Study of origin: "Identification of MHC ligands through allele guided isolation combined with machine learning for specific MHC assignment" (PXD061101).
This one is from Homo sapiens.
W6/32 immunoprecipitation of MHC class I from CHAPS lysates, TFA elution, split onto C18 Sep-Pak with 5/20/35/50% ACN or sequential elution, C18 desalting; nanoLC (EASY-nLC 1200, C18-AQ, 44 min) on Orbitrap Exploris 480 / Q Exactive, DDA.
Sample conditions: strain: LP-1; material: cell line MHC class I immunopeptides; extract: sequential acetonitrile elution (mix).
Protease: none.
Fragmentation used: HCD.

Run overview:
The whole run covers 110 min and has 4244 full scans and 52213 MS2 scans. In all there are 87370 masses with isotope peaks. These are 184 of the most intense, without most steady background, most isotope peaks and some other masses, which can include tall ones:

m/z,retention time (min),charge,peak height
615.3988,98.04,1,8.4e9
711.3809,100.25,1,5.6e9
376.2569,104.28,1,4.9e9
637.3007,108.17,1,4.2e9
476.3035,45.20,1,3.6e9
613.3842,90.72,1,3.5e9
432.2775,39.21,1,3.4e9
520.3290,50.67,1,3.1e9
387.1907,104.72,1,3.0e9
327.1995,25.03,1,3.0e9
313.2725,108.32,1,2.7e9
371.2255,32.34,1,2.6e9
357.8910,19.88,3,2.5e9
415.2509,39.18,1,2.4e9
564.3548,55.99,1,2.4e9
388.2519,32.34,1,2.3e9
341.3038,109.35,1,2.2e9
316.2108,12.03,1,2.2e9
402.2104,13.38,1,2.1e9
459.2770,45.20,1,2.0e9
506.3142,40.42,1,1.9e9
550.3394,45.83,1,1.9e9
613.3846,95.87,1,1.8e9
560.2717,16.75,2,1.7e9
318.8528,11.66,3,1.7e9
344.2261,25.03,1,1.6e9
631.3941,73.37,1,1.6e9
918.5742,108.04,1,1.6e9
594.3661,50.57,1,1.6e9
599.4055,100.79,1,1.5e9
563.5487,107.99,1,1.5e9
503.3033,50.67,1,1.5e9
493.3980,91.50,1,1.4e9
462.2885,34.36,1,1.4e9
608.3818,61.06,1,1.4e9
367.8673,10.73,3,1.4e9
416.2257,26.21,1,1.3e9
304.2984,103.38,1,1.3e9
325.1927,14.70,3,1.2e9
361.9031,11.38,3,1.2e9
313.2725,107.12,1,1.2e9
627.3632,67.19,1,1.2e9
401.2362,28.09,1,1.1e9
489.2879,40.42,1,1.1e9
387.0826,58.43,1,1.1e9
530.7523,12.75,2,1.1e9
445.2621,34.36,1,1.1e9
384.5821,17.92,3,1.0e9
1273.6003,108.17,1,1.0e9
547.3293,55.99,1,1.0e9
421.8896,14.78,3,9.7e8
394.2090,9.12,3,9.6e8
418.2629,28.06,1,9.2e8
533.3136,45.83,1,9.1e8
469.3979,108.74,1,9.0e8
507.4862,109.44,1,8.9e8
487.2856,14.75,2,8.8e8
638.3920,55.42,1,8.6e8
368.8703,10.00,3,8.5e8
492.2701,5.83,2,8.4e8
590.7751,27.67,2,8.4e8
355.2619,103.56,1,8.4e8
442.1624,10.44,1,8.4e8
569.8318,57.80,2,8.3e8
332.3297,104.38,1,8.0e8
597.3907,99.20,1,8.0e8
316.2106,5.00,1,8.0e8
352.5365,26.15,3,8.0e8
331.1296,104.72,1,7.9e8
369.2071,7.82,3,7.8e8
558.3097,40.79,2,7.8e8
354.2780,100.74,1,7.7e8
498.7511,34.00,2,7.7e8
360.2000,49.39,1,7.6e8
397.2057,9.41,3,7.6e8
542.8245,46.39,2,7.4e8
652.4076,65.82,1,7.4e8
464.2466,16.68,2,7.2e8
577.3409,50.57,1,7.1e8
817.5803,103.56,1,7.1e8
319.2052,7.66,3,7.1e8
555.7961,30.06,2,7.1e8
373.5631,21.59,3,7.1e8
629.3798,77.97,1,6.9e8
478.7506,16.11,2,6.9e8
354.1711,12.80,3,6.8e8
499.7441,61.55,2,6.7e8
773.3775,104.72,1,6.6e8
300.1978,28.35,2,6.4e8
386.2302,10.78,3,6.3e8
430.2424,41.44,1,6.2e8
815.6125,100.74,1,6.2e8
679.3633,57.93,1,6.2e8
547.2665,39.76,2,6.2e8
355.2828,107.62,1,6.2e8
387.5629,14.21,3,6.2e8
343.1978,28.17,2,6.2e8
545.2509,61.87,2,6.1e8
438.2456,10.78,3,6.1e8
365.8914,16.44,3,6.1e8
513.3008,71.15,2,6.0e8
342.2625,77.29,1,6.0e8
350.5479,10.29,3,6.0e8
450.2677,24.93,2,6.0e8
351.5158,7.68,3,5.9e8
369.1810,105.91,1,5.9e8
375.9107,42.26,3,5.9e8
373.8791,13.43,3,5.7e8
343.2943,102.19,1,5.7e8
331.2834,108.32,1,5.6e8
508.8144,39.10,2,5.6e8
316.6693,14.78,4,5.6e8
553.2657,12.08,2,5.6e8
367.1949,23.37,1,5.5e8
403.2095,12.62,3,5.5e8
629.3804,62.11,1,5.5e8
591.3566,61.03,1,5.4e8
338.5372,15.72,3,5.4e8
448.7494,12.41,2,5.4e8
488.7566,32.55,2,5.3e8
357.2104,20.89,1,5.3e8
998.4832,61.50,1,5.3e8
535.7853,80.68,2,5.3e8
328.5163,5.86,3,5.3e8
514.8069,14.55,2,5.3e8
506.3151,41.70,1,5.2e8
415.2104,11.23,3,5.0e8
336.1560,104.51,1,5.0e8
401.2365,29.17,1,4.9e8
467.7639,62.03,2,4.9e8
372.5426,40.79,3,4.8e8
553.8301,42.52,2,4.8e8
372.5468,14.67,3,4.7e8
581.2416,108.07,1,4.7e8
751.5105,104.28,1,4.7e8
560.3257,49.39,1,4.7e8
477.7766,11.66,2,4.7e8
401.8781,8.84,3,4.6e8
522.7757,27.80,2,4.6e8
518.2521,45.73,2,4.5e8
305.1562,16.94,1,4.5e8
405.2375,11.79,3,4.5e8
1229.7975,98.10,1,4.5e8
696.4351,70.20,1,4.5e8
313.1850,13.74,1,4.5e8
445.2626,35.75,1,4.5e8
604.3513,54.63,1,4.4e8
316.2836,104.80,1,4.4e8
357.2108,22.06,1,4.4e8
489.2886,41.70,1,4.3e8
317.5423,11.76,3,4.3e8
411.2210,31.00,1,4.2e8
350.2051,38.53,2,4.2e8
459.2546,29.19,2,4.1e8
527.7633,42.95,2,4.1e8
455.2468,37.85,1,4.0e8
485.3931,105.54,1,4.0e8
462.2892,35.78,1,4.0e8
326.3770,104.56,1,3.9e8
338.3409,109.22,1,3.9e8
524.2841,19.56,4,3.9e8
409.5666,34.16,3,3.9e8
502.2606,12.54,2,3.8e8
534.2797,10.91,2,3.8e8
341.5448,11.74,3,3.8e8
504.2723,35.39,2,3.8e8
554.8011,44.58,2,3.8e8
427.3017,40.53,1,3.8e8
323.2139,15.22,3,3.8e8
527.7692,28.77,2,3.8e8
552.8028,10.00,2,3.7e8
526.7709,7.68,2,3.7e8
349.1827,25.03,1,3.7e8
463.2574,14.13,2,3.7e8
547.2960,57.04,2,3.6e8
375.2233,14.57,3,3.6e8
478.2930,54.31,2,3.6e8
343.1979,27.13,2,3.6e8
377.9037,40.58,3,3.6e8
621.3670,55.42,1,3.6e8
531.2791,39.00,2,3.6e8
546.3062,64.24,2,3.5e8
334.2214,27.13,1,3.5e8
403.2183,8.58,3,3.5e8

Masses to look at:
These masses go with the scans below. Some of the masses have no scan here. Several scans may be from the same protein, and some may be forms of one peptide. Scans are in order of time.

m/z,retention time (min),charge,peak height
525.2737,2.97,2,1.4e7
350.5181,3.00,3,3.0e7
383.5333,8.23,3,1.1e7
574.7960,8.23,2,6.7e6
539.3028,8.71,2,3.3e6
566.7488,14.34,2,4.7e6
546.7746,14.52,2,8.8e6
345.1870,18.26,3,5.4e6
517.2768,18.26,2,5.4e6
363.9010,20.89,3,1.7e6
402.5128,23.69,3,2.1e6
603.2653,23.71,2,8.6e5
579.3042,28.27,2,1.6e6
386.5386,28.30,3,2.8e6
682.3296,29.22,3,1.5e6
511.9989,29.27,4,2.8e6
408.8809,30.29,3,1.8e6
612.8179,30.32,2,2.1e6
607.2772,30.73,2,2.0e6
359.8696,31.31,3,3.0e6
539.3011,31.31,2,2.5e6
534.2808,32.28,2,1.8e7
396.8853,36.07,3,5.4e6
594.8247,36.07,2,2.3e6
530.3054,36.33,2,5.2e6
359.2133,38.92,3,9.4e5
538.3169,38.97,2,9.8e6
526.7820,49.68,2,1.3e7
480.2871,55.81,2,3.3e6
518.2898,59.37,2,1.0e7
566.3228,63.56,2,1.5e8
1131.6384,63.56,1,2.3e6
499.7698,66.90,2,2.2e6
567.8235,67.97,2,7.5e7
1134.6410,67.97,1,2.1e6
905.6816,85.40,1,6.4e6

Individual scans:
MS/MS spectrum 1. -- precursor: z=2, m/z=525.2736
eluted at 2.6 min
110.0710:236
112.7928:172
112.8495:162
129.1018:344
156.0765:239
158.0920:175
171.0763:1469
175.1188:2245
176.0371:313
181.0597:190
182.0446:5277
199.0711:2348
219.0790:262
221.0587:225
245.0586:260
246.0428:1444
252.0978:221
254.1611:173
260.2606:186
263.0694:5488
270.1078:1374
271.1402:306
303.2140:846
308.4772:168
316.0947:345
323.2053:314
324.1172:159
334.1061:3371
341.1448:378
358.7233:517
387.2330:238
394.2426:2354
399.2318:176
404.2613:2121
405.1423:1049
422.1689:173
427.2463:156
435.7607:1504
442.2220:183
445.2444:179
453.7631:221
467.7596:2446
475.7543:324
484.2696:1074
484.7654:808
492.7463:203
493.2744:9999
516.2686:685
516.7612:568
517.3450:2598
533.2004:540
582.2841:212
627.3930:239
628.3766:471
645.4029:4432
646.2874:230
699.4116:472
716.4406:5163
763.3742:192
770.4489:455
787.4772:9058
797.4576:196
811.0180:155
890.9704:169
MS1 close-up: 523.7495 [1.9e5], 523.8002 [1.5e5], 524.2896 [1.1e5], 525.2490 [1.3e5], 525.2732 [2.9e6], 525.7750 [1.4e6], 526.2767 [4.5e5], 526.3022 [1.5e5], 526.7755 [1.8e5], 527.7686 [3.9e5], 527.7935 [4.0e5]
Top hit: DM[Oxidation]AAQITKR, probability 0.99
Source protein: HLA class I histocompatibility antigen, A alpha chain (HLA-A, P04439) (or a close relative)
Ion assignments: 493.27 = prec-CH4SO 2+, 787.48 = y7, 263.07 = b2, 716.44 = y6, 645.40 = y5, 334.11 = b3, 517.35 = y4, 467.76 = y8 2+, 394.24 = y7 2+, 199.07 = b2-CH4SO, 175.12 = y1, 404.26 = y3, 435.76 = y8-CH4SO 2+, 270.11 = b3-CH4SO, 405.14 = b4, 303.21 = y2, 516.27 = prec-H2O 2+, 516.76 = prec-NH3 2+, 533.20 = b5, 358.72 = y6 2+, 699.41 = y6-NH3, 628.38 = y5-NH3, 770.45 = y7-NH3, 341.14 = b4-CH4SO, 316.09 = b3-H2O, 323.21 = y5 2+, 271.14 = internal AAQ, 219.08 = internal M[Oxidation]A, 245.06 = b2-H2O, 627.39 = y5-H2O, 387.23 = y3-NH3, 646.29 = b6, 582.28 = b6-CH4SO, 158.09 = y1-NH3

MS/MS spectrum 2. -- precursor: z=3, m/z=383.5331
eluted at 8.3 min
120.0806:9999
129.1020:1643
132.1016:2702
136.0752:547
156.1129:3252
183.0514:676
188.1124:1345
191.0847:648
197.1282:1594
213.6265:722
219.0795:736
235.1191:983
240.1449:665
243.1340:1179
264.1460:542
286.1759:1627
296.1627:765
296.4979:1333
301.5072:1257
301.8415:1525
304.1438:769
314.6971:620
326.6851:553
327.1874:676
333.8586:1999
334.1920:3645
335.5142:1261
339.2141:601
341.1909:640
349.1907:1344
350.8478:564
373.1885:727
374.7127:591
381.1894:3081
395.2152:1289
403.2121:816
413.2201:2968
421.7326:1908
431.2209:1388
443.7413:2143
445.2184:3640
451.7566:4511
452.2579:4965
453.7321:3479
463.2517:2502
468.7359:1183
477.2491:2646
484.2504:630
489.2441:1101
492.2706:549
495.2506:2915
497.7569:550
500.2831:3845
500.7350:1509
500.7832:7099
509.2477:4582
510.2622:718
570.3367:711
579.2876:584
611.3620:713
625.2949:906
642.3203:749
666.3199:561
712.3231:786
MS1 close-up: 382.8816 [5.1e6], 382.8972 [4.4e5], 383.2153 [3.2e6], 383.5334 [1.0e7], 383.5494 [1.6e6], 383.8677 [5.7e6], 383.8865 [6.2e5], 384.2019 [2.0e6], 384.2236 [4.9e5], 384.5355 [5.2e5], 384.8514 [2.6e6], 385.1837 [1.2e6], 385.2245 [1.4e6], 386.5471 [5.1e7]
Top hit: M[Oxidation]RVSDRQQL, probability 0.98
Source protein: Activating transcription factor 7-interacting protein 1 (ATF7IP, Q6VMQ6)
Ion assignments: 509.25 = b8 2+, 445.22 = b7 2+, 381.19 = b6 2+, 132.10 = y1, 500.74 = b8-NH3 2+, 243.13 = y2-NH3, 403.21 = b3, 304.14 = b2, 642.32 = y5-NH3, 240.14 = b2-CH4SO, 339.21 = b3-CH4SO, 492.27 = y8-H2O 2+

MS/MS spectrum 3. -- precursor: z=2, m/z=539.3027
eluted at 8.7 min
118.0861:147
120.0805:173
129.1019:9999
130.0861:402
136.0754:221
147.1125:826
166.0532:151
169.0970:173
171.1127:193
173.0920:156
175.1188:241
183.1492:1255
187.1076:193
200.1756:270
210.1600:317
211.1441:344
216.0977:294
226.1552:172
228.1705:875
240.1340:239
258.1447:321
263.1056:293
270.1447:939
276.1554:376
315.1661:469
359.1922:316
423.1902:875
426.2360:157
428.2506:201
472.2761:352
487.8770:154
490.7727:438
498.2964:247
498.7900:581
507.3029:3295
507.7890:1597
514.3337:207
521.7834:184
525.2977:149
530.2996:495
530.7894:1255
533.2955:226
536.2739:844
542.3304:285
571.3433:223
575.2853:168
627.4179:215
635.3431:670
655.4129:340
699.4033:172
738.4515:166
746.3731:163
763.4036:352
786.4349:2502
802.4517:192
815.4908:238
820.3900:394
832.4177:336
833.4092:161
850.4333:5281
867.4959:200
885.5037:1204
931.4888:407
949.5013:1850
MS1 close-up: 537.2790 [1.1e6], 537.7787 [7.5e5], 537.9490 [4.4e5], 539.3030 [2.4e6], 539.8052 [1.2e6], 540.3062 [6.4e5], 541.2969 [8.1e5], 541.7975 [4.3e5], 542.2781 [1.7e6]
Top hit: KVSQVIM[Oxidation]EK, probability 0.99
Source protein: PC4 and SFRS1-interacting protein (PSIP1, O75475)
Ion assignments: 129.10 = y1-H2O, 850.43 = y7, 507.30 = prec-CH4SO 2+, 786.43 = y7-CH4SO, 949.50 = y8, 530.79 = prec-NH3 2+, 885.50 = y8-CH4SO, 228.17 = b2, 423.19 = y3, 536.27 = y4, 147.11 = y1, 635.34 = y5, 530.30 = prec-H2O 2+, 315.17 = internal VSQ, 931.49 = b8, 130.09 = y1-NH3, 276.16 = y2, 472.28 = y4-CH4SO, 763.40 = y6, 211.14 = b2-NH3, 655.41 = b6, 832.42 = y7-H2O, 258.14 = y2-H2O, 210.16 = b2-H2O, 359.19 = y3-CH4SO, 542.33 = b5, 200.18 = a2, 571.34 = y5-CH4SO, 627.42 = a6, 514.33 = a5, 428.25 = internal SQVI, 867.50 = b8-CH4SO, 802.45 = b7, 699.40 = y6-CH4SO, 738.45 = b7-CH4SO, 746.37 = y6-NH3, 833.41 = y7-NH3, 426.24 = b4-NH3, 525.30 = b5-NH3

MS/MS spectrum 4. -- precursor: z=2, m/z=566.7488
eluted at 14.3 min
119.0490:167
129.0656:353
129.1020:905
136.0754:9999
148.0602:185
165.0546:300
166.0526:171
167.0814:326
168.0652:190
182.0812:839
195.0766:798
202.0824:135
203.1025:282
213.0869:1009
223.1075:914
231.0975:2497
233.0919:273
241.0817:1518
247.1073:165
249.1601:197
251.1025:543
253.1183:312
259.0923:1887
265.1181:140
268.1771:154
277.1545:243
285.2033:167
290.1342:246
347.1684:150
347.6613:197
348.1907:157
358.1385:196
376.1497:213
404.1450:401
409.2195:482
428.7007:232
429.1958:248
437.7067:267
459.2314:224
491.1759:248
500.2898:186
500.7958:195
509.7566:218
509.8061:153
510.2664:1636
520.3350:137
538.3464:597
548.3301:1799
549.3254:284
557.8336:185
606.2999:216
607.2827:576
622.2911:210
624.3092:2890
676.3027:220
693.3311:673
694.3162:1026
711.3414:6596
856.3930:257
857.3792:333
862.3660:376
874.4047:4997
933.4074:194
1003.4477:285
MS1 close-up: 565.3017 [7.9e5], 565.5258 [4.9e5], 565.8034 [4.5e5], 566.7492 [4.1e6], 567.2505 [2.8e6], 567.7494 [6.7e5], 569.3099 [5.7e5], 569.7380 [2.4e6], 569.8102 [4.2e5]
Top hit: EEYSNTRAY, probability 0.99
Source protein: Cyclic GMP-AMP synthase (CGAS, Q8N884)
Ion assignments: 136.08 = imm. Y, 711.34 = y6, 874.40 = y7, 624.31 = y5, 231.10 = a2, 259.09 = b2, 510.27 = y4, 241.08 = b2-H2O, 694.32 = y6-NH3, 223.11 = internal YS-CO, 182.08 = y1, 693.33 = y6-H2O, 607.28 = y5-NH3, 251.10 = internal YS, 409.22 = y3, 404.15 = b3-H2O, 862.37 = b7-H2O, 857.38 = y7-NH3, 253.12 = y2, 1003.45 = y8, 233.09 = internal YS-H2O, 437.71 = y7 2+, 856.39 = y7-H2O, 429.20 = y7-NH3 2+, 491.18 = b4-H2O, 428.70 = y7-H2O 2+, 459.23 = internal SNTR, 606.30 = y5-H2O, 347.66 = y6-NH3 2+, 933.41 = b8-H2O, 347.17 = y6-H2O 2+, 202.08 = internal SN

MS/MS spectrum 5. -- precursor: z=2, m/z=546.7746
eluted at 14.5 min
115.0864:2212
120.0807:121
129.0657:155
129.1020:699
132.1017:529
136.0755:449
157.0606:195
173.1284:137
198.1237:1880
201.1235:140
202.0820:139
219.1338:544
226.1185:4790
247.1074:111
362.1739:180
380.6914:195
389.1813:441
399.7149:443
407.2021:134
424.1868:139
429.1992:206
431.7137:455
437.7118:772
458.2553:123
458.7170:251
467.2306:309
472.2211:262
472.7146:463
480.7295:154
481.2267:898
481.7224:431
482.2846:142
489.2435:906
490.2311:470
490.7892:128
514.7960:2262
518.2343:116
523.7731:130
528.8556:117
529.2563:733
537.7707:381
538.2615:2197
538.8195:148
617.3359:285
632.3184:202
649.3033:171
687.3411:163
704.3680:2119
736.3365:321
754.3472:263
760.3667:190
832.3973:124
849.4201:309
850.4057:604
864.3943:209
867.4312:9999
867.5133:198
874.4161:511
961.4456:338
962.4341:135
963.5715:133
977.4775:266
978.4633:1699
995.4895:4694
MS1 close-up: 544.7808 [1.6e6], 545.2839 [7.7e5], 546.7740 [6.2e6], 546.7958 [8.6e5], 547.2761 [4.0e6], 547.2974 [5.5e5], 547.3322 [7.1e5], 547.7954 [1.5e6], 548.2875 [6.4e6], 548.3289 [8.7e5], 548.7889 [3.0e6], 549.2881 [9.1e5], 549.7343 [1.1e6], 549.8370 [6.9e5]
Top hit: PQYSRQNSL, probability 0.99
Source protein: Translation initiation factor eIF2B subunit delta (EIF2B4, Q9UI10)
Ion assignments: 867.43 = y7, 226.12 = b2, 995.49 = y8, 538.26 = prec-NH3 2+, 704.37 = y6, 198.12 = a2, 978.46 = y8-NH3, 489.24 = y8-H2O 2+, 481.23 = b8 2+, 437.71 = b7 2+, 850.41 = y7-NH3, 219.13 = y2, 132.10 = y1, 874.42 = b7, 472.71 = b8-NH3 2+, 136.08 = imm. Y, 389.18 = b3, 537.77 = prec-H2O 2+, 961.45 = b8, 849.42 = y7-H2O, 617.34 = y5, 977.48 = y8-H2O, 472.22 = b8-H2O 2+, 429.20 = b7-NH3 2+, 632.32 = b5, 380.69 = b6 2+, 760.37 = b6, 687.34 = y6-NH3, 201.12 = y2-H2O, 202.08 = internal NS, 407.20 = internal YSR

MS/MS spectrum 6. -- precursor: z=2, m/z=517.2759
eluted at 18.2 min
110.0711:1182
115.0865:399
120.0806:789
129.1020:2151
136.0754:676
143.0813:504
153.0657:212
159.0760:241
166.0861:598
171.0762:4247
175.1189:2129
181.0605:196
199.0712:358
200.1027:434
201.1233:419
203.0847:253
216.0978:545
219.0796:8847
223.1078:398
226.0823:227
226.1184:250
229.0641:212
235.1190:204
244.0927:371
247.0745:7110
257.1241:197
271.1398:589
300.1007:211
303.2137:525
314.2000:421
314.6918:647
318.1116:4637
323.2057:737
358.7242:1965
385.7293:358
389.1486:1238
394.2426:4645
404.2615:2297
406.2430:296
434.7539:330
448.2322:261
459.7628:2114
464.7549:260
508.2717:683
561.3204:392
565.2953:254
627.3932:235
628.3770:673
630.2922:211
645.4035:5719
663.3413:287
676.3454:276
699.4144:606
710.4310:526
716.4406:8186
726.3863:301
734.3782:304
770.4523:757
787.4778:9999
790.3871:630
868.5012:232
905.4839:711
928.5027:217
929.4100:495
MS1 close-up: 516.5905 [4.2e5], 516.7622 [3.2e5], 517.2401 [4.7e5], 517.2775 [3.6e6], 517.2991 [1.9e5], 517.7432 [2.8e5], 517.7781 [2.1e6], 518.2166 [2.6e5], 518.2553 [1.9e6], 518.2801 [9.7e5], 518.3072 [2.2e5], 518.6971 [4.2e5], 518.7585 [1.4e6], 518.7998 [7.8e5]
Compared with scan 1, the neutral mass is about 16.00 Da lighter. The peaks in common include that scan's y2, y3, y5, y5 2+, y6, y6 2+, y7 and y7 2+. Moved by the same mass, divided by the ion's charge: scan 1's b2 to 247.07, b3 to 318.11, b4 to 389.15, b6 to 630.29, y8 2+ to 459.76.
Top hit: DMAAQITKR, probability 0.99
Source protein: HLA class I histocompatibility antigen, A alpha chain (HLA-A, P04439) (or a close relative)
Ion assignments: 787.48 = y7, 219.08 = a2, 716.44 = y6, 247.07 = b2, 645.40 = y5, 394.24 = y7 2+, 318.11 = b3, 404.26 = y3, 175.12 = y1, 459.76 = y8 2+, 358.72 = y6 2+, 389.15 = b4, 770.45 = y7-NH3, 323.21 = y5 2+, 508.27 = prec-H2O 2+, 628.38 = y5-NH3, 314.69 = y5-NH3 2+, 699.41 = y6-NH3, 271.14 = internal AAQ, 303.21 = y2, 143.08 = internal AA, 200.10 = internal AQ, 314.20 = y5-H2O 2+, 115.09 = internal AA-CO, 385.73 = y7-NH3 2+, 203.08 = internal MA, 627.39 = y5-H2O, 229.06 = b2-H2O, 300.10 = b3-H2O, 630.29 = b6
Probably co-isolated: KPRSLQTGF (2+), giving 166.09 = y1, 223.11 = y2, 565.30 = y5, 710.43 = b6, 868.50 = b8, 905.48 = y8

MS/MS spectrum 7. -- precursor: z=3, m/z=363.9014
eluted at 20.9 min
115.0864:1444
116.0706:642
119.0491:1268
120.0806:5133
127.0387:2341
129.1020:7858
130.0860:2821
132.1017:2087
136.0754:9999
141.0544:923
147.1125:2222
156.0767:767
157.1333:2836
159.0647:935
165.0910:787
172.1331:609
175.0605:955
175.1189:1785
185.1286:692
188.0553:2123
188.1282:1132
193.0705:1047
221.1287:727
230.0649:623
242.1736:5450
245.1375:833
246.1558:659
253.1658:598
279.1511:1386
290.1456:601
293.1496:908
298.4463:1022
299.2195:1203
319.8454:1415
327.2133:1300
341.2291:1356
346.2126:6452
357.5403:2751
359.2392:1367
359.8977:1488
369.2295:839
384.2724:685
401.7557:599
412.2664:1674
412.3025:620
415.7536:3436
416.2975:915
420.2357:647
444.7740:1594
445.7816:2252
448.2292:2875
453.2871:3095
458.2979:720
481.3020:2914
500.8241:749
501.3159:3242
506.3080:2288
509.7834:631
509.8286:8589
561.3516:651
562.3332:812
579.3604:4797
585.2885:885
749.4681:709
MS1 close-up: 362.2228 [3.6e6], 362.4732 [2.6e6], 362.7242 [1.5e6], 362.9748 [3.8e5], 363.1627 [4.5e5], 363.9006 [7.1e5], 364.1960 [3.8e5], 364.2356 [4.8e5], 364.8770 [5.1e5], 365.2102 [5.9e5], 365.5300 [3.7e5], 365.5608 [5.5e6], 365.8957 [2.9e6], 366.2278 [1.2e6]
Top hit: ALRAVYRLK, probability 0.99
Source protein: Threonylcarbamoyl-AMP synthase (YRDC, Q86U90)
Ion assignments: 136.08 = imm. Y, 509.83 = y8 2+, 129.10 = y1-H2O, 579.36 = y4, 415.75 = b7 2+, 501.32 = y8-NH3 2+, 453.29 = y7 2+, 157.13 = a2, 130.09 = y1-NH3, 147.11 = y1, 412.27 = b4, 444.77 = y7-NH3 2+, 341.23 = b3, 327.21 = internal RAV, 416.30 = y3, 562.33 = y4-NH3, 749.47 = y6, 185.13 = b2, 384.27 = a4, 561.35 = y4-H2O

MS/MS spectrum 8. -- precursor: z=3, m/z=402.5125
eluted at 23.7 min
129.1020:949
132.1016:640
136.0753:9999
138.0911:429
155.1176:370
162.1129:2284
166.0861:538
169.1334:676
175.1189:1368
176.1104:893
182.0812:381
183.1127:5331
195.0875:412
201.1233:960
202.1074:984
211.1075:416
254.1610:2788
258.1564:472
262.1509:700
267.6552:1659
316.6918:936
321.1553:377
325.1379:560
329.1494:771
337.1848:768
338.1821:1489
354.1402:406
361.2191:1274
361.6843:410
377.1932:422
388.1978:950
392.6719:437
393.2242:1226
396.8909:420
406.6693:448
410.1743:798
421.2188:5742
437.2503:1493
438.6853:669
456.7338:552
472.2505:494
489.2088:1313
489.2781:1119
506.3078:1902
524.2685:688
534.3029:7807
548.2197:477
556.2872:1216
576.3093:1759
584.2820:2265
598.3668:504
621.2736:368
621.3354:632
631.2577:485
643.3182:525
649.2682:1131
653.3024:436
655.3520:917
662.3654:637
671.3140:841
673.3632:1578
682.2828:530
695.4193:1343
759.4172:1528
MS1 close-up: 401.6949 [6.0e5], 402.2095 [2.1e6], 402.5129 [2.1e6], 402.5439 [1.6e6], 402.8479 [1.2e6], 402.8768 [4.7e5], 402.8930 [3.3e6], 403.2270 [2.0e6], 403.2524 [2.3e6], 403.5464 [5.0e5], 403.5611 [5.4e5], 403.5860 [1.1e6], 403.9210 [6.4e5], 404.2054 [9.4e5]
Top hit: EVTGHTDHYF, probability 0.98
Source protein: Cadherin EGF LAG seven-pass G-type receptor 3 (CELSR3, Q9NYQ7)
Ion assignments: 136.08 = imm. Y, 489.21 = y8 2+, 201.12 = a2, 410.17 = y6 2+, 329.15 = y2, 438.69 = y7 2+, 166.09 = y1, 682.28 = y5, 211.11 = b2-H2O

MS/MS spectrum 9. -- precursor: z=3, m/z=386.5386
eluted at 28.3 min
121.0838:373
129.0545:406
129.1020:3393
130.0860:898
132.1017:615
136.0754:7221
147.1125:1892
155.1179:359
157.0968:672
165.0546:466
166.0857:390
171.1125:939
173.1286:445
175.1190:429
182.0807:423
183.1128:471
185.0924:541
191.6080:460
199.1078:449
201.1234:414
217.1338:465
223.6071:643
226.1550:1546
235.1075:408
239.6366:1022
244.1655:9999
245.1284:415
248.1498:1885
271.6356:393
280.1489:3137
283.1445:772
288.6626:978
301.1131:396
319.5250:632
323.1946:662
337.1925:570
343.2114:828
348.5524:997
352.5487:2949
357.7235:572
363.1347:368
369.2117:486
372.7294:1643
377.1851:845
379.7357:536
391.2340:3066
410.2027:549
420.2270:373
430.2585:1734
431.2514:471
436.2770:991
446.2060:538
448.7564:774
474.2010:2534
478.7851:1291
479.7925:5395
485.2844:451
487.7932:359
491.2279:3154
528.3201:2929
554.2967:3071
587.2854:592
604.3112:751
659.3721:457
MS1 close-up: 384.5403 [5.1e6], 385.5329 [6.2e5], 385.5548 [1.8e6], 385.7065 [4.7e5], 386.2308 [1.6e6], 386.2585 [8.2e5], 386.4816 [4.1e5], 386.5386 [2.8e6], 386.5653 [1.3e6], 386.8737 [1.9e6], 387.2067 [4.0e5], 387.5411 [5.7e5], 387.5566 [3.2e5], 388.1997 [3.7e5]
Top hit: KTM[Oxidation]NIYFPK, probability 0.99
Source protein: Phospholipase A-2-activating protein (PLAA, Q9Y263)
Ion assignments: 244.17 = y2, 136.08 = imm. Y, 129.10 = y1-H2O, 491.23 = b4, 554.30 = y4, 391.23 = y3, 474.20 = b4-NH3, 147.11 = y1, 226.16 = y2-H2O, 130.09 = y1-NH3, 377.19 = b3, 604.31 = b5, 587.29 = b5-NH3, 217.13 = internal FP-CO, 245.13 = internal FP, 363.13 = internal TM[Oxidation]N

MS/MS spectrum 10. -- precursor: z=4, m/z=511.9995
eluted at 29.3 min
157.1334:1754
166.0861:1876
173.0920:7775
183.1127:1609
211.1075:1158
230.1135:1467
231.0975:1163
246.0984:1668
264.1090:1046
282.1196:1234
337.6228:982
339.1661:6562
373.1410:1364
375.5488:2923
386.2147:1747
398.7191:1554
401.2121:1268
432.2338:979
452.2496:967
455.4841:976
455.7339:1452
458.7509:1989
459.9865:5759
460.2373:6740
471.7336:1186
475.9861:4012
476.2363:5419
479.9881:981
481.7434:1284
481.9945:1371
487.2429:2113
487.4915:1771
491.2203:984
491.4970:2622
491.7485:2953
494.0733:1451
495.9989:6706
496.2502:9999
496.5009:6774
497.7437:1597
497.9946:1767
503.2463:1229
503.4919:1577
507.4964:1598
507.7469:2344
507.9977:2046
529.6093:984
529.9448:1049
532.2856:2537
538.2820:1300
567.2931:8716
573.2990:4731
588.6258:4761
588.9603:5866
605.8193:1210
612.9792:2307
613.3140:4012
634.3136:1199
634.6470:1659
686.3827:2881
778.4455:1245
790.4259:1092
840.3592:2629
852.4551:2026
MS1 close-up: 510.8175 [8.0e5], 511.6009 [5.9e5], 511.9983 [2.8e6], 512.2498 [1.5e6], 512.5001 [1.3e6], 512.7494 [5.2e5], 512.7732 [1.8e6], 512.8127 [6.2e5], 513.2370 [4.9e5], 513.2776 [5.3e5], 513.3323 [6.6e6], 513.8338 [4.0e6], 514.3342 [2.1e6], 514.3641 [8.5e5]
Top hit: GSHSM[Oxidation]RYFFTSVSRPGRG, probability 0.90
Source protein: HLA class I histocompatibility antigen, A alpha chain (HLA-A, P04439)
Ion assignments: 496.25 = prec-CH4SO 4+ M+1, 496.50 = prec-CH4SO 4+ M+2, 496.00 = prec-CH4SO 4+, 588.96 = y15 3+ M+1, 476.24 = y16 4+ M+1, 588.63 = y15 3+, 475.99 = y16 4+, 532.29 = y10 2+, 507.75 = prec-NH3 4+, 508.00 = prec-NH3 4+ M+1, 458.75 = y9 2+, 497.99 = y17 4+ M+1, 386.21 = y4, 634.65 = y16 3+ M+1, 507.50 = prec-H2O 4+, 497.74 = y17 4+, 282.12 = b3, 605.82 = y11 2+, 634.31 = y16 3+, 264.11 = b3-H2O

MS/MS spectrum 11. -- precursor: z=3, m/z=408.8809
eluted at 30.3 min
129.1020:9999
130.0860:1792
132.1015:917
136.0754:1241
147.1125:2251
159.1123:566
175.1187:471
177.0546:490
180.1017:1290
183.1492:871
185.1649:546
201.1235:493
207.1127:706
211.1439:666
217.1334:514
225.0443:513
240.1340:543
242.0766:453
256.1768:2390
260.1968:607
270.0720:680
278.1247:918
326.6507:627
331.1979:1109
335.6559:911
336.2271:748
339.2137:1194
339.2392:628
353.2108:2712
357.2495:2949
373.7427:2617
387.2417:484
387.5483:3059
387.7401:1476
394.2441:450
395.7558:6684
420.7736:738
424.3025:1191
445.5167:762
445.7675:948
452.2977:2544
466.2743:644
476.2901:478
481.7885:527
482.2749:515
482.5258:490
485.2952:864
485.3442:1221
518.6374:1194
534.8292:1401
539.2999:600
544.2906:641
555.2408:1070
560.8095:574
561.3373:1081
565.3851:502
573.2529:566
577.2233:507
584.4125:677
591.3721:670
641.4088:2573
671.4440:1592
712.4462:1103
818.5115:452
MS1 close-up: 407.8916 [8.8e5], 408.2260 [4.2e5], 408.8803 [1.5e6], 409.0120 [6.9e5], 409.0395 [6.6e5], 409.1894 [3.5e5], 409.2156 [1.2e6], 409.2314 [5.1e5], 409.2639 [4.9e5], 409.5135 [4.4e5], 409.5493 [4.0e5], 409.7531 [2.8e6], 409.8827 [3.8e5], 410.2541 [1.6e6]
Top hit: M[Oxidation]DGSFSVKPLK, probability 0.99
Source protein: E3 ubiquitin-protein ligase MGRN1 (MGRN1, O60291)
Ion assignments: 129.10 = y1-H2O, 387.55 = prec-CH4SO 3+, 357.25 = y3, 147.11 = y1, 130.09 = y1-NH3, 671.44 = y6, 485.34 = y4, 336.23 = y6 2+, 584.41 = y5, 339.24 = y3-H2O, 260.20 = y2, 539.30 = y10 2+, 481.79 = y9 2+, 577.22 = b6-CH4SO, 818.51 = y7

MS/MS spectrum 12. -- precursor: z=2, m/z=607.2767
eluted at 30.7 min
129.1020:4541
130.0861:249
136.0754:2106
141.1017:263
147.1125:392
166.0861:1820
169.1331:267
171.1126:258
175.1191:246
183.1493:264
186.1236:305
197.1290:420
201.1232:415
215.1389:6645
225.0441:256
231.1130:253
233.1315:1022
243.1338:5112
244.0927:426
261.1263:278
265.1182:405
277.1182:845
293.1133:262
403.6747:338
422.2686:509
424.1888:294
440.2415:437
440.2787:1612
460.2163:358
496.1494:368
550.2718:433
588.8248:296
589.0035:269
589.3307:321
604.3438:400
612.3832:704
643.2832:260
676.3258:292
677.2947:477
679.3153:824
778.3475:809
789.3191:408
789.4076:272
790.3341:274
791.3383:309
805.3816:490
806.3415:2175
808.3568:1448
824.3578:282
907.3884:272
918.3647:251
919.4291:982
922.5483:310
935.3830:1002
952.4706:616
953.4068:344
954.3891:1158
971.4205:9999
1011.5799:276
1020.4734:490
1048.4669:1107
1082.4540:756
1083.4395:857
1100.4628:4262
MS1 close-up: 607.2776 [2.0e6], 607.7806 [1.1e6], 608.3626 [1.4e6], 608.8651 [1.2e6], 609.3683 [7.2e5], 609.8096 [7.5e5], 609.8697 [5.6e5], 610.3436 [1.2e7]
Top hit: IEYERNNEF, probability 0.99
Source protein: Cyclic GMP-AMP synthase (CGAS, Q8N884)
Ion assignments: 971.42 = y7, 215.14 = a2, 243.13 = b2, 1100.46 = y8, 136.08 = imm. Y, 166.09 = y1, 808.36 = y6, 954.39 = y7-NH3, 1048.47 = b8, 919.43 = b7, 1083.44 = y8-NH3, 277.12 = y2-H2O, 679.32 = y5, 1082.45 = y8-H2O, 1020.47 = a8, 805.38 = b6, 244.09 = internal NE, 265.12 = internal EY-CO, 460.22 = b7 2+, 953.41 = y7-H2O, 791.34 = y6-NH3, 293.11 = internal EY

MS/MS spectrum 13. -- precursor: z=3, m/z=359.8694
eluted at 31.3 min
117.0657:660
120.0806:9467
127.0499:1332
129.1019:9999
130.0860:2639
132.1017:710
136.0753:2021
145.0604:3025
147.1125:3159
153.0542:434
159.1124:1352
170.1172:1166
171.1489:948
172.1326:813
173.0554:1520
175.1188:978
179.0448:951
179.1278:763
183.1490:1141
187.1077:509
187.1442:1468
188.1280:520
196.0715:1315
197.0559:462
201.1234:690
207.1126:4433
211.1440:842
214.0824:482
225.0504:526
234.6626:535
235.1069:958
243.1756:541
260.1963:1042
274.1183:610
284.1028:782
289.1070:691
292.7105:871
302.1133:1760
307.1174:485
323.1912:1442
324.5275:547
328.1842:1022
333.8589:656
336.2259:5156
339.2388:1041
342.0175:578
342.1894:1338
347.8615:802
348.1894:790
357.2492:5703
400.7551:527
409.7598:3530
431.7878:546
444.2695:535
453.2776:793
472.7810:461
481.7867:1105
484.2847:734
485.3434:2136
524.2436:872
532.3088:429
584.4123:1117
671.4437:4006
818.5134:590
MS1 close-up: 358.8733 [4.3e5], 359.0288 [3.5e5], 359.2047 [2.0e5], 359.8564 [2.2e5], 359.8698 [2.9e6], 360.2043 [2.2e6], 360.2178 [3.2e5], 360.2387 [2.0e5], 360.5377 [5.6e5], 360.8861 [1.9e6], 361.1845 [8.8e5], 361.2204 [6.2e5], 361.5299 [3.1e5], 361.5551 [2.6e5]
Against scan 11, the neutral mass is about 147.03 Da lighter. Recurring here: that scan's y2, y3, y4, y5, y6, y6 2+, y7 and y9 2+.
Top hit: DGSFSVKPLK, probability 0.99
Source protein: E3 ubiquitin-protein ligase MGRN1 (MGRN1, O60291)
Ion assignments: 129.10 = y1-H2O, 120.08 = imm. F, 357.25 = y3, 336.23 = y6 2+, 207.11 = internal SF-CO, 671.44 = y6, 409.76 = y7 2+, 147.11 = y1, 145.06 = a2, 130.09 = y1-NH3, 485.34 = y4, 173.06 = b2, 159.11 = internal SV-CO, 183.15 = internal PL-CO, 584.41 = y5, 481.79 = y9 2+, 260.20 = y2, 339.24 = y3-H2O, 235.11 = internal SF, 292.71 = y5 2+, 211.14 = internal PL, 453.28 = y8 2+, 179.13 = y3 2+, 818.51 = y7, 243.18 = y4 2+, 444.27 = y8-H2O 2+, 234.66 = y4-NH3 2+, 400.76 = y7-H2O 2+, 187.11 = internal SV, 472.78 = y9-H2O 2+

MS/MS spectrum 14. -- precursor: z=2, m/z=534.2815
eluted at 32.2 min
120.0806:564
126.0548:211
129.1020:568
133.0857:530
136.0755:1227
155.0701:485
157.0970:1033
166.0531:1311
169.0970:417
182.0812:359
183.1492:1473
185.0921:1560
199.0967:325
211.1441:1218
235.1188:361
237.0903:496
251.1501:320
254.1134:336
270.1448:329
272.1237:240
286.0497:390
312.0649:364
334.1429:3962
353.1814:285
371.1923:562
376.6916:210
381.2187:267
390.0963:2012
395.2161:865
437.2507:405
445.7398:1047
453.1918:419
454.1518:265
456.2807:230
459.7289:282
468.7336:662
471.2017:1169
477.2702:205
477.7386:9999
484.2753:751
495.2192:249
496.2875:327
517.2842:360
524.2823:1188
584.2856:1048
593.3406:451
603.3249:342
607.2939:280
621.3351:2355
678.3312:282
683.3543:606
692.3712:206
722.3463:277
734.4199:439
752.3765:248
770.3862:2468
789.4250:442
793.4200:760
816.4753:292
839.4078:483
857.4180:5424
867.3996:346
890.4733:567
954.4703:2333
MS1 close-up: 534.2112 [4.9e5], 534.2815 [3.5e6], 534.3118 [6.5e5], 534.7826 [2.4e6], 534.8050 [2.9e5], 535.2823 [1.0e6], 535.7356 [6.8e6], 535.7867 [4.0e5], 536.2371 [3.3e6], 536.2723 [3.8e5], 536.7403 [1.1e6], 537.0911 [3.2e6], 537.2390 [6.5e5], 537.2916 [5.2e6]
Top hit: IPSSVIHPAM[Oxidation], probability 0.99
Source protein: Translation initiation factor eIF2B subunit delta (EIF2B4, Q9UI10)
Ion assignments: 477.74 = y9 2+, 857.42 = y8, 334.14 = y3, 770.39 = y7, 621.34 = internal PSSVIH, 954.47 = y9, 185.09 = internal PS, 183.15 = a2, 166.05 = y1, 211.14 = b2, 471.20 = y4, 584.29 = y5, 445.74 = y9-CH4SO 2+, 157.10 = internal PS-CO, 793.42 = y8-CH4SO, 484.28 = b5, 468.73 = y9-H2O 2+, 683.35 = y6, 890.47 = y9-CH4SO, 371.19 = internal PSSV, 237.09 = y2, 839.41 = y8-H2O, 734.42 = b7, 453.19 = y4-H2O, 169.10 = internal PA, 437.25 = internal SVIH, 235.12 = internal HP, 254.11 = internal PSS-H2O, 270.14 = y3-CH4SO, 251.15 = internal IH, 752.38 = y7-H2O, 272.12 = internal PSS, 456.28 = a5, 376.69 = y7-H2O 2+

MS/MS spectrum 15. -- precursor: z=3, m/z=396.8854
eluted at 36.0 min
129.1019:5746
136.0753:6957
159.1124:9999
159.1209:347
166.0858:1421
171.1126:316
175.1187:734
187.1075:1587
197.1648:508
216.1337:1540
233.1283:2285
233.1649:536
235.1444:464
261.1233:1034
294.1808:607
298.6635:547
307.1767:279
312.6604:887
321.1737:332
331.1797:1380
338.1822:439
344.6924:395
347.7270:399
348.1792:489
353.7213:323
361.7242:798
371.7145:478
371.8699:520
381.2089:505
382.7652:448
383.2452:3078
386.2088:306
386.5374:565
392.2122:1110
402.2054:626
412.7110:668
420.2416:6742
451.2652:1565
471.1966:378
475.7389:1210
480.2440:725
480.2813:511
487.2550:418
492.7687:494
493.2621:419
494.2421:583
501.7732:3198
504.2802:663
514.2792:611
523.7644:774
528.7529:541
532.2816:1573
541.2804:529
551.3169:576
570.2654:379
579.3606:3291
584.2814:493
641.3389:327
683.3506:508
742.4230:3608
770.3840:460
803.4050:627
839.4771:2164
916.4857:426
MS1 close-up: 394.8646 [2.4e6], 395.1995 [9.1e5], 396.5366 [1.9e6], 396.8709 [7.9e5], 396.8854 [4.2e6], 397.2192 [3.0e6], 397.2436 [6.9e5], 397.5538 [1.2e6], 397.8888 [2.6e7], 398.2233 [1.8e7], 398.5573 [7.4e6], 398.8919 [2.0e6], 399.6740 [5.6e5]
Top hit: SVYPYKLYR, probability 0.99
Source protein: Zinc finger and BTB domain-containing protein 38 (ZBTB38, Q8NAP3)
Ion assignments: 159.11 = a2, 136.08 = imm. Y, 420.24 = y6 2+, 742.42 = y5, 579.36 = y4, 501.77 = y7 2+, 233.13 = internal YP-CO, 839.48 = y6, 187.11 = b2, 451.27 = y3, 261.12 = internal YP, 175.12 = y1, 371.71 = y5 2+, 338.18 = y2, 493.26 = y7-NH3 2+

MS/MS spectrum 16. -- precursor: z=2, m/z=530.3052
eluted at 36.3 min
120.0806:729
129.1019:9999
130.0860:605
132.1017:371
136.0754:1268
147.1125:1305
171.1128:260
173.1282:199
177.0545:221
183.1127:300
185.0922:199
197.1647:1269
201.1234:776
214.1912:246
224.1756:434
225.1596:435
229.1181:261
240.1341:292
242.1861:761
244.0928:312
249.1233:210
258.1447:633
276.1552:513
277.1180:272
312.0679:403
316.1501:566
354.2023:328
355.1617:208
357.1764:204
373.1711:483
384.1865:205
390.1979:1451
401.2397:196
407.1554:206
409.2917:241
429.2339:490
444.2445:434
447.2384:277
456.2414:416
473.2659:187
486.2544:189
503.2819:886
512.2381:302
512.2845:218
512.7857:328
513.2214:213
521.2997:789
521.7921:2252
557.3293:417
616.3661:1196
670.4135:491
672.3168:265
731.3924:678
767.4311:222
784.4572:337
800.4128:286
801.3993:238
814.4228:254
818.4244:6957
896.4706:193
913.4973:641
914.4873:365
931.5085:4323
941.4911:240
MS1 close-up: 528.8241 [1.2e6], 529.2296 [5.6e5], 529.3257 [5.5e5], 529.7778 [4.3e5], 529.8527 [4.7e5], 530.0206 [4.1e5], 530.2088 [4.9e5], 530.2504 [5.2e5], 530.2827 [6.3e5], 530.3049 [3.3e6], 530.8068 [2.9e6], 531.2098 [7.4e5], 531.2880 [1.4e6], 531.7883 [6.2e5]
Top hit: KLSDILNEK, probability 0.99
Source protein: Fanconi anemia group I protein (FANCI, Q9NVI1)
Ion assignments: 129.10 = y1-H2O, 818.42 = y7, 931.51 = y8, 521.79 = prec-NH3 2+, 390.20 = y3, 147.11 = y1, 616.37 = y5, 503.28 = y4, 521.30 = prec-H2O 2+, 201.12 = internal LS, 242.19 = b2, 731.39 = y6, 913.50 = b8, 258.14 = y2-H2O, 130.09 = y1-NH3, 316.15 = internal LSD, 276.16 = y2, 670.41 = b6, 429.23 = internal LSDI, 373.17 = y3-NH3, 225.16 = b2-NH3, 224.18 = b2-H2O, 444.24 = b4, 557.33 = b5, 456.24 = internal DILN, 914.49 = y8-NH3, 784.46 = b7, 244.09 = internal NE, 183.11 = internal LS-H2O, 800.41 = y7-H2O, 229.12 = internal DI, 214.19 = a2, 801.40 = y7-NH3, 767.43 = b7-NH3, 357.18 = internal LNE, 173.13 = internal LS-CO, 896.47 = b8-NH3, 486.25 = y4-NH3

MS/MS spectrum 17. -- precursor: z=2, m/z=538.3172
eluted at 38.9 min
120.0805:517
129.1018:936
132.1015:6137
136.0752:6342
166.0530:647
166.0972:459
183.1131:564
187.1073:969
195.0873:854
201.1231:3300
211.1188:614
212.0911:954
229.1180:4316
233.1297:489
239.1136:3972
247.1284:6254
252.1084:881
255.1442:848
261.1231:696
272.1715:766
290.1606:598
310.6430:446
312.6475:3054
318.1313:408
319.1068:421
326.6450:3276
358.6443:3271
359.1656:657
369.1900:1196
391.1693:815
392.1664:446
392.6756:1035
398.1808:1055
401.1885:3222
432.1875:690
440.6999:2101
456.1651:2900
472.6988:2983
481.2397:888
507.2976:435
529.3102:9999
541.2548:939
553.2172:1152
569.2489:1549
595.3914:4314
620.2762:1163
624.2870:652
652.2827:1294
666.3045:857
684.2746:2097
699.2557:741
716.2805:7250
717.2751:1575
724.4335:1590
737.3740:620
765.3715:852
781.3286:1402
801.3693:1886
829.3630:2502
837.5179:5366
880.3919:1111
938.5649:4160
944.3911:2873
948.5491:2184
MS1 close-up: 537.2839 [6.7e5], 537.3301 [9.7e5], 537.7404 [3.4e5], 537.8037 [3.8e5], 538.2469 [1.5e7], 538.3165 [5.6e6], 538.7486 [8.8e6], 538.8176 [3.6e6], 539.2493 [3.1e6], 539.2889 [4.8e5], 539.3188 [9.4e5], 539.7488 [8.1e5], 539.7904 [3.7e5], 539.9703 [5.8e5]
Top hit: HTLEPLIPR, probability 0.99
Source protein: Scaffold protein ILK (ILK, Q13418)
Ion assignments: 529.31 = prec-H2O 2+, 837.52 = y7, 595.39 = y5, 938.56 = y8, 239.11 = b2, 724.43 = y6, 481.24 = b4, 255.14 = y2-NH3, 272.17 = y2, 211.12 = a2

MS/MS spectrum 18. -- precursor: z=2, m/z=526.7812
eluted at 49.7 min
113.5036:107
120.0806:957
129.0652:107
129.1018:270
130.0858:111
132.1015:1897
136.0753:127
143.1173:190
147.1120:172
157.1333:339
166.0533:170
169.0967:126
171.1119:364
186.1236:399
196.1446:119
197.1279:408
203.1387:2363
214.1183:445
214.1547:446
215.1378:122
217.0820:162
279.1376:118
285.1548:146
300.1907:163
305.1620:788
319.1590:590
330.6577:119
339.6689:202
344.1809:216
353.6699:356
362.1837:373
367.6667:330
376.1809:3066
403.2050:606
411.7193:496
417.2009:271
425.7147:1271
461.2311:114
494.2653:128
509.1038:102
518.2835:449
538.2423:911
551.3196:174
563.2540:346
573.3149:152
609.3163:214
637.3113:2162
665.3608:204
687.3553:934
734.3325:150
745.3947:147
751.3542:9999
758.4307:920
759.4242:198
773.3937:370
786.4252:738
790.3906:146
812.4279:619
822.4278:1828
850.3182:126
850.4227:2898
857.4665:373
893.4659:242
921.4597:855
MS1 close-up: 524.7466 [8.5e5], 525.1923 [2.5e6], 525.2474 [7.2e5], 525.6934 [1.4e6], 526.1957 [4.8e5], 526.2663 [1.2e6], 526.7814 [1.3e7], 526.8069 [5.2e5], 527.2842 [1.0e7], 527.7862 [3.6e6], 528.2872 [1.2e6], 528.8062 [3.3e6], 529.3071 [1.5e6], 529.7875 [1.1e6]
Top hit: M[Oxidation]RYAVNVAL, probability 0.99
Source protein: Fanconi anemia group I protein (FANCI, Q9NVI1)
Ion assignments: 751.35 = b6, 376.18 = b6 2+, 850.42 = b7, 203.14 = y2, 637.31 = b5, 132.10 = y1, 822.43 = a7, 425.71 = b7 2+, 687.36 = b6-CH4SO, 538.24 = b4, 921.46 = b8, 786.43 = b7-CH4SO, 403.21 = b3-CH4SO, 319.16 = b5 2+, 214.12 = internal VN, 186.12 = internal VN-CO, 857.47 = b8-CH4SO, 171.11 = internal AV, 367.67 = b6-NH3 2+, 417.20 = b7-NH3 2+, 893.47 = a8, 609.32 = a5, 143.12 = internal AV-CO, 573.31 = b5-CH4SO, 734.33 = b6-NH3, 285.15 = internal AVN, 136.08 = imm. Y, 461.23 = b8 2+

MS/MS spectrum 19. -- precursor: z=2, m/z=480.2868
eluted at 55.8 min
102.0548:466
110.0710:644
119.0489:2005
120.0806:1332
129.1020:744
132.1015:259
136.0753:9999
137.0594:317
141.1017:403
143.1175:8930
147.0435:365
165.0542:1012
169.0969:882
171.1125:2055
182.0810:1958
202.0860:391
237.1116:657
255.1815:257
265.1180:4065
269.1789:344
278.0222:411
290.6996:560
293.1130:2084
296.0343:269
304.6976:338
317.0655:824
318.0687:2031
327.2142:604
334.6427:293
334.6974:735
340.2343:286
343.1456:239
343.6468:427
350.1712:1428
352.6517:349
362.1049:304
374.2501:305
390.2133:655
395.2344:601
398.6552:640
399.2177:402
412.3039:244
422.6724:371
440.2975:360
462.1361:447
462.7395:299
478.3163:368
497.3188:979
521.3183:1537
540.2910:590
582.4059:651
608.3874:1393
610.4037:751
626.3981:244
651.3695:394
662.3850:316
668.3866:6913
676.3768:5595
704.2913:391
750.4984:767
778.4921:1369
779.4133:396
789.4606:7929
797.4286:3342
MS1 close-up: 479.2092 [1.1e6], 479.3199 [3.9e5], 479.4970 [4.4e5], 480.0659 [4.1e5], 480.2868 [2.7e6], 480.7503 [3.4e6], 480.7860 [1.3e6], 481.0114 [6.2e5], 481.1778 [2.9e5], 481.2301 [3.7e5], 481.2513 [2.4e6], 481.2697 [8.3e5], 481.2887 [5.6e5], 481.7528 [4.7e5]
Top hit: GIIGRIPAY, probability 0.98
Source protein: Cadherin EGF LAG seven-pass G-type receptor 3 (CELSR3, Q9NYQ7)
Ion assignments: 136.08 = imm. Y, 143.12 = a2, 789.46 = y7, 676.38 = y6, 171.11 = b2, 182.08 = y1, 350.17 = y3, 778.49 = b8, 497.32 = b5, 169.10 = internal PA, 750.50 = a8, 610.40 = b6, 582.41 = a6, 327.21 = internal IGR, 395.23 = y7 2+, 141.10 = internal PA-CO, 440.30 = internal IIGR

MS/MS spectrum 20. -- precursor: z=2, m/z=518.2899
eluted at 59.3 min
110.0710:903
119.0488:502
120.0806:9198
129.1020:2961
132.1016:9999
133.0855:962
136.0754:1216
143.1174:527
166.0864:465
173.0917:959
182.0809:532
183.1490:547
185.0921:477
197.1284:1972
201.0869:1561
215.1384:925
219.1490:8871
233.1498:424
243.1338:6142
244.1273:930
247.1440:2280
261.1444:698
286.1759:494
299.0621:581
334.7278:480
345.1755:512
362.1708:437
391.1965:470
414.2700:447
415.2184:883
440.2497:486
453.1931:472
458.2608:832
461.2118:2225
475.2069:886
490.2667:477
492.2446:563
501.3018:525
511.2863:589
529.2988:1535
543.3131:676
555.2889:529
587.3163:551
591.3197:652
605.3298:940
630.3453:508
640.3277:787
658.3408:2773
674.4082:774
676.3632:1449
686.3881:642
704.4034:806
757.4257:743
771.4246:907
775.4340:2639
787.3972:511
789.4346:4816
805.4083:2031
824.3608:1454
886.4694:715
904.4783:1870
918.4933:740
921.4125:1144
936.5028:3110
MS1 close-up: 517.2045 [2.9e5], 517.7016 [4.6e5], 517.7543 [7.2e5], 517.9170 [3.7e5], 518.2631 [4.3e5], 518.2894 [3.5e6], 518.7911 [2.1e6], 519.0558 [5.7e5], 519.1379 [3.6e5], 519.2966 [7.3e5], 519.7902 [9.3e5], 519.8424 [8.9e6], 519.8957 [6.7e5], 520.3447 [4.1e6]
Top hit: VFDKTLAEL, probability 0.99
Source protein: Activating transcription factor 7-interacting protein 1 (ATF7IP, Q6VMQ6)
Ion assignments: 132.10 = y1, 120.08 = imm. F, 219.15 = a2, 243.13 = y2-H2O, 789.43 = y7, 936.50 = y8, 775.43 = b7, 247.14 = b2, 197.13 = internal TL-H2O, 904.48 = b8, 201.09 = internal AE, 173.09 = internal AE-CO, 244.13 = internal DK, 215.14 = internal TL, 771.42 = y7-H2O, 415.22 = internal TLAE, 458.26 = internal DKTL, 704.40 = b6, 674.41 = y6, 757.43 = b7-H2O, 918.49 = y8-H2O, 886.47 = b8-H2O, 261.14 = y2, 686.39 = b6-H2O, 492.24 = internal FDKT, 345.18 = internal DKT, 286.18 = internal TLA, 490.27 = b4, 391.20 = internal FDK, 414.27 = internal KTLA, 362.17 = b3

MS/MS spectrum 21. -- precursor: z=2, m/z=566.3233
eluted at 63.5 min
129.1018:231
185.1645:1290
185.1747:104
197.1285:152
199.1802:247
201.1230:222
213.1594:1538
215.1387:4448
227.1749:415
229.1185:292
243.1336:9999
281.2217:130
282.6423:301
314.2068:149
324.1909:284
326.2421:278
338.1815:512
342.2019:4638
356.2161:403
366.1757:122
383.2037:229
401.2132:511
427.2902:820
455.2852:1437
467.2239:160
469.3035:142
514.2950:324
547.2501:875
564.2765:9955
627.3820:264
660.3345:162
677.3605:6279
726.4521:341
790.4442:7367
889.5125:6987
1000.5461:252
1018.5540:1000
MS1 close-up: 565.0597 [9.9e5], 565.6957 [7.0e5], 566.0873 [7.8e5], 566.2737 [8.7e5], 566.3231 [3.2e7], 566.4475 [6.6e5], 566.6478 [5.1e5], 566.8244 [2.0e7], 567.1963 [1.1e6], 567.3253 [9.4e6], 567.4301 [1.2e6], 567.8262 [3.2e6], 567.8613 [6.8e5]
Top hit: LEVIIPERY, probability 0.99
Source protein: Ubiquitin-conjugating enzyme E2 T (UBE2T, Q9NPD8)
Ion assignments: 243.13 = b2, 564.28 = y4, 790.44 = y6, 889.51 = y7, 677.36 = y5, 342.20 = b3, 215.14 = a2, 213.16 = internal VI, 455.29 = b4, 185.16 = internal VI-CO, 1018.55 = y8, 547.25 = y4-NH3, 427.29 = a4, 338.18 = y2, 227.17 = internal II, 282.64 = y4 2+, 229.12 = internal EV, 324.19 = b3-H2O, 326.24 = internal VII, 1000.55 = y8-H2O, 199.18 = internal II-CO, 383.20 = internal PER, 201.12 = internal EV-CO, 660.33 = y5-NH3, 467.22 = y3, 314.21 = a3

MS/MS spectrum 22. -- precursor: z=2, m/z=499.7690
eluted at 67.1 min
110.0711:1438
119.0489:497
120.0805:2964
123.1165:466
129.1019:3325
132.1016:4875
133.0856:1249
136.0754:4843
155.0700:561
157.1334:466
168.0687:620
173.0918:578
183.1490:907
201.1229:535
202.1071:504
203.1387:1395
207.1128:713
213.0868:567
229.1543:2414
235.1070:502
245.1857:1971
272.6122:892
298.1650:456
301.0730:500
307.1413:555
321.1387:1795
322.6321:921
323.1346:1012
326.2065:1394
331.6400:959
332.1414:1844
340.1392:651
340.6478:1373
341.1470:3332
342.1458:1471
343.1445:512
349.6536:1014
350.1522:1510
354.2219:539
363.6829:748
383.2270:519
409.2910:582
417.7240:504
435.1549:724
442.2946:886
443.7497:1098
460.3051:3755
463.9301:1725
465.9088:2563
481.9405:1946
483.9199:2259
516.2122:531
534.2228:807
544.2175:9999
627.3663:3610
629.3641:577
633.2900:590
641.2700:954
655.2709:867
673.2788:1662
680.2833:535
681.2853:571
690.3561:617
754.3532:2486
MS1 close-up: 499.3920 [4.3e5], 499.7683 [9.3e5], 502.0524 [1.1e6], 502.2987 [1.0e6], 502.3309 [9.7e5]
Top hit: not identified

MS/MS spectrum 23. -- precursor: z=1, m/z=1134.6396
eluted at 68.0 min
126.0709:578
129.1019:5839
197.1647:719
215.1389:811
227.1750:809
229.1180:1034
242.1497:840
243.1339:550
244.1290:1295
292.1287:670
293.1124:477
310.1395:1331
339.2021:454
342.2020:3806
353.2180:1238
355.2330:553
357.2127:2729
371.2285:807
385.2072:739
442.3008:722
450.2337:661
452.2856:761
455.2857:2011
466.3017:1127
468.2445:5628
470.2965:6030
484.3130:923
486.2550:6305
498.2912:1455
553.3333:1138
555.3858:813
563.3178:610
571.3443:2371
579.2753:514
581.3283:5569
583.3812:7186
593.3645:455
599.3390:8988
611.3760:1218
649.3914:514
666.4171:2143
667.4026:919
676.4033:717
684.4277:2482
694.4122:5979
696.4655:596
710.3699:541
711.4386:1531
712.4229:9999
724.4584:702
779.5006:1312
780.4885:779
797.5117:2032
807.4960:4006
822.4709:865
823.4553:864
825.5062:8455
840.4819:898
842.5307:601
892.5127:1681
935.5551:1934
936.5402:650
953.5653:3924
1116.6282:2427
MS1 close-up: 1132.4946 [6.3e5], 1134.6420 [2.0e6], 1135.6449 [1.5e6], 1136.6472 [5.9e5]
Top hit: EIKDILIQY, probability 0.99
Source protein: Small ribosomal subunit protein uS9 (RPS16, P62249)
Ion assignments: 712.42 = b6, 599.34 = b5, 825.51 = b7, 486.26 = b4, 470.30 = internal IKDI, 694.41 = b6-H2O, 468.24 = b4-H2O, 581.33 = b5-H2O, 807.50 = b7-H2O, 953.57 = b8, 342.20 = internal DIL, 357.21 = internal IKD, 684.43 = a6, 1116.63 = prec-H2O, 571.34 = a5, 797.51 = a7, 455.29 = internal DILI, 935.56 = b8-H2O, 892.51 = y7, 310.14 = y2, 244.13 = internal KD, 229.12 = internal DI, 242.15 = internal IQ, 215.14 = a2, 227.18 = internal IL, 371.23 = b3, 292.13 = y2-H2O, 936.54 = b8-NH3, 355.23 = internal LIQ, 243.13 = b2, 649.39 = y5

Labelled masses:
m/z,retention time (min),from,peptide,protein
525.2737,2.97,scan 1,DM[Oxidation]AAQITKR,HLA-A (or a close relative)
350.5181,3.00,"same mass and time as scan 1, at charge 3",DM[Oxidation]AAQITKR,HLA-A (or a close relative)
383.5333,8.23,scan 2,M[Oxidation]RVSDRQQL,ATF7IP
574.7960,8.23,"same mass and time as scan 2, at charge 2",M[Oxidation]RVSDRQQL,ATF7IP
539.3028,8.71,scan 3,KVSQVIM[Oxidation]EK,PSIP1
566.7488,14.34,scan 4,EEYSNTRAY,CGAS
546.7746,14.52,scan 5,PQYSRQNSL,EIF2B4
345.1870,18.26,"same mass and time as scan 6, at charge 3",DMAAQITKR,HLA-A (or a close relative)
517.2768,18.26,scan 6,DMAAQITKR,HLA-A (or a close relative)
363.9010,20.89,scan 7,ALRAVYRLK,YRDC
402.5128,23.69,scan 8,EVTGHTDHYF,CELSR3
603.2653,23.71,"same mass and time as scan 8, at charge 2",EVTGHTDHYF,CELSR3
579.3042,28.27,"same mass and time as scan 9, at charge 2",KTM[Oxidation]NIYFPK,PLAA
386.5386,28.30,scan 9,KTM[Oxidation]NIYFPK,PLAA
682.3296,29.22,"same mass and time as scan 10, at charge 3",GSHSM[Oxidation]RYFFTSVSRPGRG,HLA-A
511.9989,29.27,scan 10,GSHSM[Oxidation]RYFFTSVSRPGRG,HLA-A
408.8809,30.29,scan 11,M[Oxidation]DGSFSVKPLK,MGRN1
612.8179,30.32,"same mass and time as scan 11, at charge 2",M[Oxidation]DGSFSVKPLK,MGRN1
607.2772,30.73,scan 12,IEYERNNEF,CGAS
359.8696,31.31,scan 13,DGSFSVKPLK,MGRN1
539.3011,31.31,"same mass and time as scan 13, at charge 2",DGSFSVKPLK,MGRN1
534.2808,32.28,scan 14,IPSSVIHPAM[Oxidation],EIF2B4
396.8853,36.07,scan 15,SVYPYKLYR,ZBTB38
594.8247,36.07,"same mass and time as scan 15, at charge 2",SVYPYKLYR,ZBTB38
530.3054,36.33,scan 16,KLSDILNEK,FANCI
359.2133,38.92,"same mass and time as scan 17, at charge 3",HTLEPLIPR,ILK
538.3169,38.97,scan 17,HTLEPLIPR,ILK
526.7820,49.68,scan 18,M[Oxidation]RYAVNVAL,FANCI
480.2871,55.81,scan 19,GIIGRIPAY,CELSR3
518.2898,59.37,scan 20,VFDKTLAEL,ATF7IP
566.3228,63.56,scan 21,LEVIIPERY,UBE2T
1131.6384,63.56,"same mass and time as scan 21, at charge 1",LEVIIPERY,UBE2T
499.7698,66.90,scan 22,unlabelled,-
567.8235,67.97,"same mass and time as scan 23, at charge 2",EIKDILIQY,RPS16
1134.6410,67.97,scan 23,EIKDILIQY,RPS16
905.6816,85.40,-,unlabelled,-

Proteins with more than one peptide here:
- Scans 1, 6 and 10: 2 peptides of HLA class I histocompatibility antigen, A alpha chain (HLA-A, P04439). These scans cover residues 25-42 and 161-169 of its 365 residues. 1 of the peptides could also come from a close relative.
- Scans 2 and 20: 2 peptides of Activating transcription factor 7-interacting protein 1 (ATF7IP, Q6VMQ6). These scans cover residues 18-26 and 614-622 of its 1270 residues.
- Scans 4 and 12: 2 peptides of Cyclic GMP-AMP synthase (CGAS, Q8N884). These scans cover residues 240-248 and 508-516 of its 522 residues.
- Scans 5 and 14: 2 peptides of Translation initiation factor eIF2B subunit delta (EIF2B4, Q9UI10). These scans cover residues 184-192 and 198-207 of its 523 residues.
- Scans 8 and 19: 2 peptides of Cadherin EGF LAG seven-pass G-type receptor 3 (CELSR3, Q9NYQ7). These scans cover residues 1190-1198 and 2214-2223 of its 3312 residues.
- Scans 11 and 13: 2 peptides of E3 ubiquitin-protein ligase MGRN1 (MGRN1, O60291). These scans cover residues 228-238 of its 552 residues.
- Scans 16 and 18: 2 peptides of Fanconi anemia group I protein (FANCI, Q9NVI1). These scans cover residues 780-788 and 839-847 of its 1328 residues.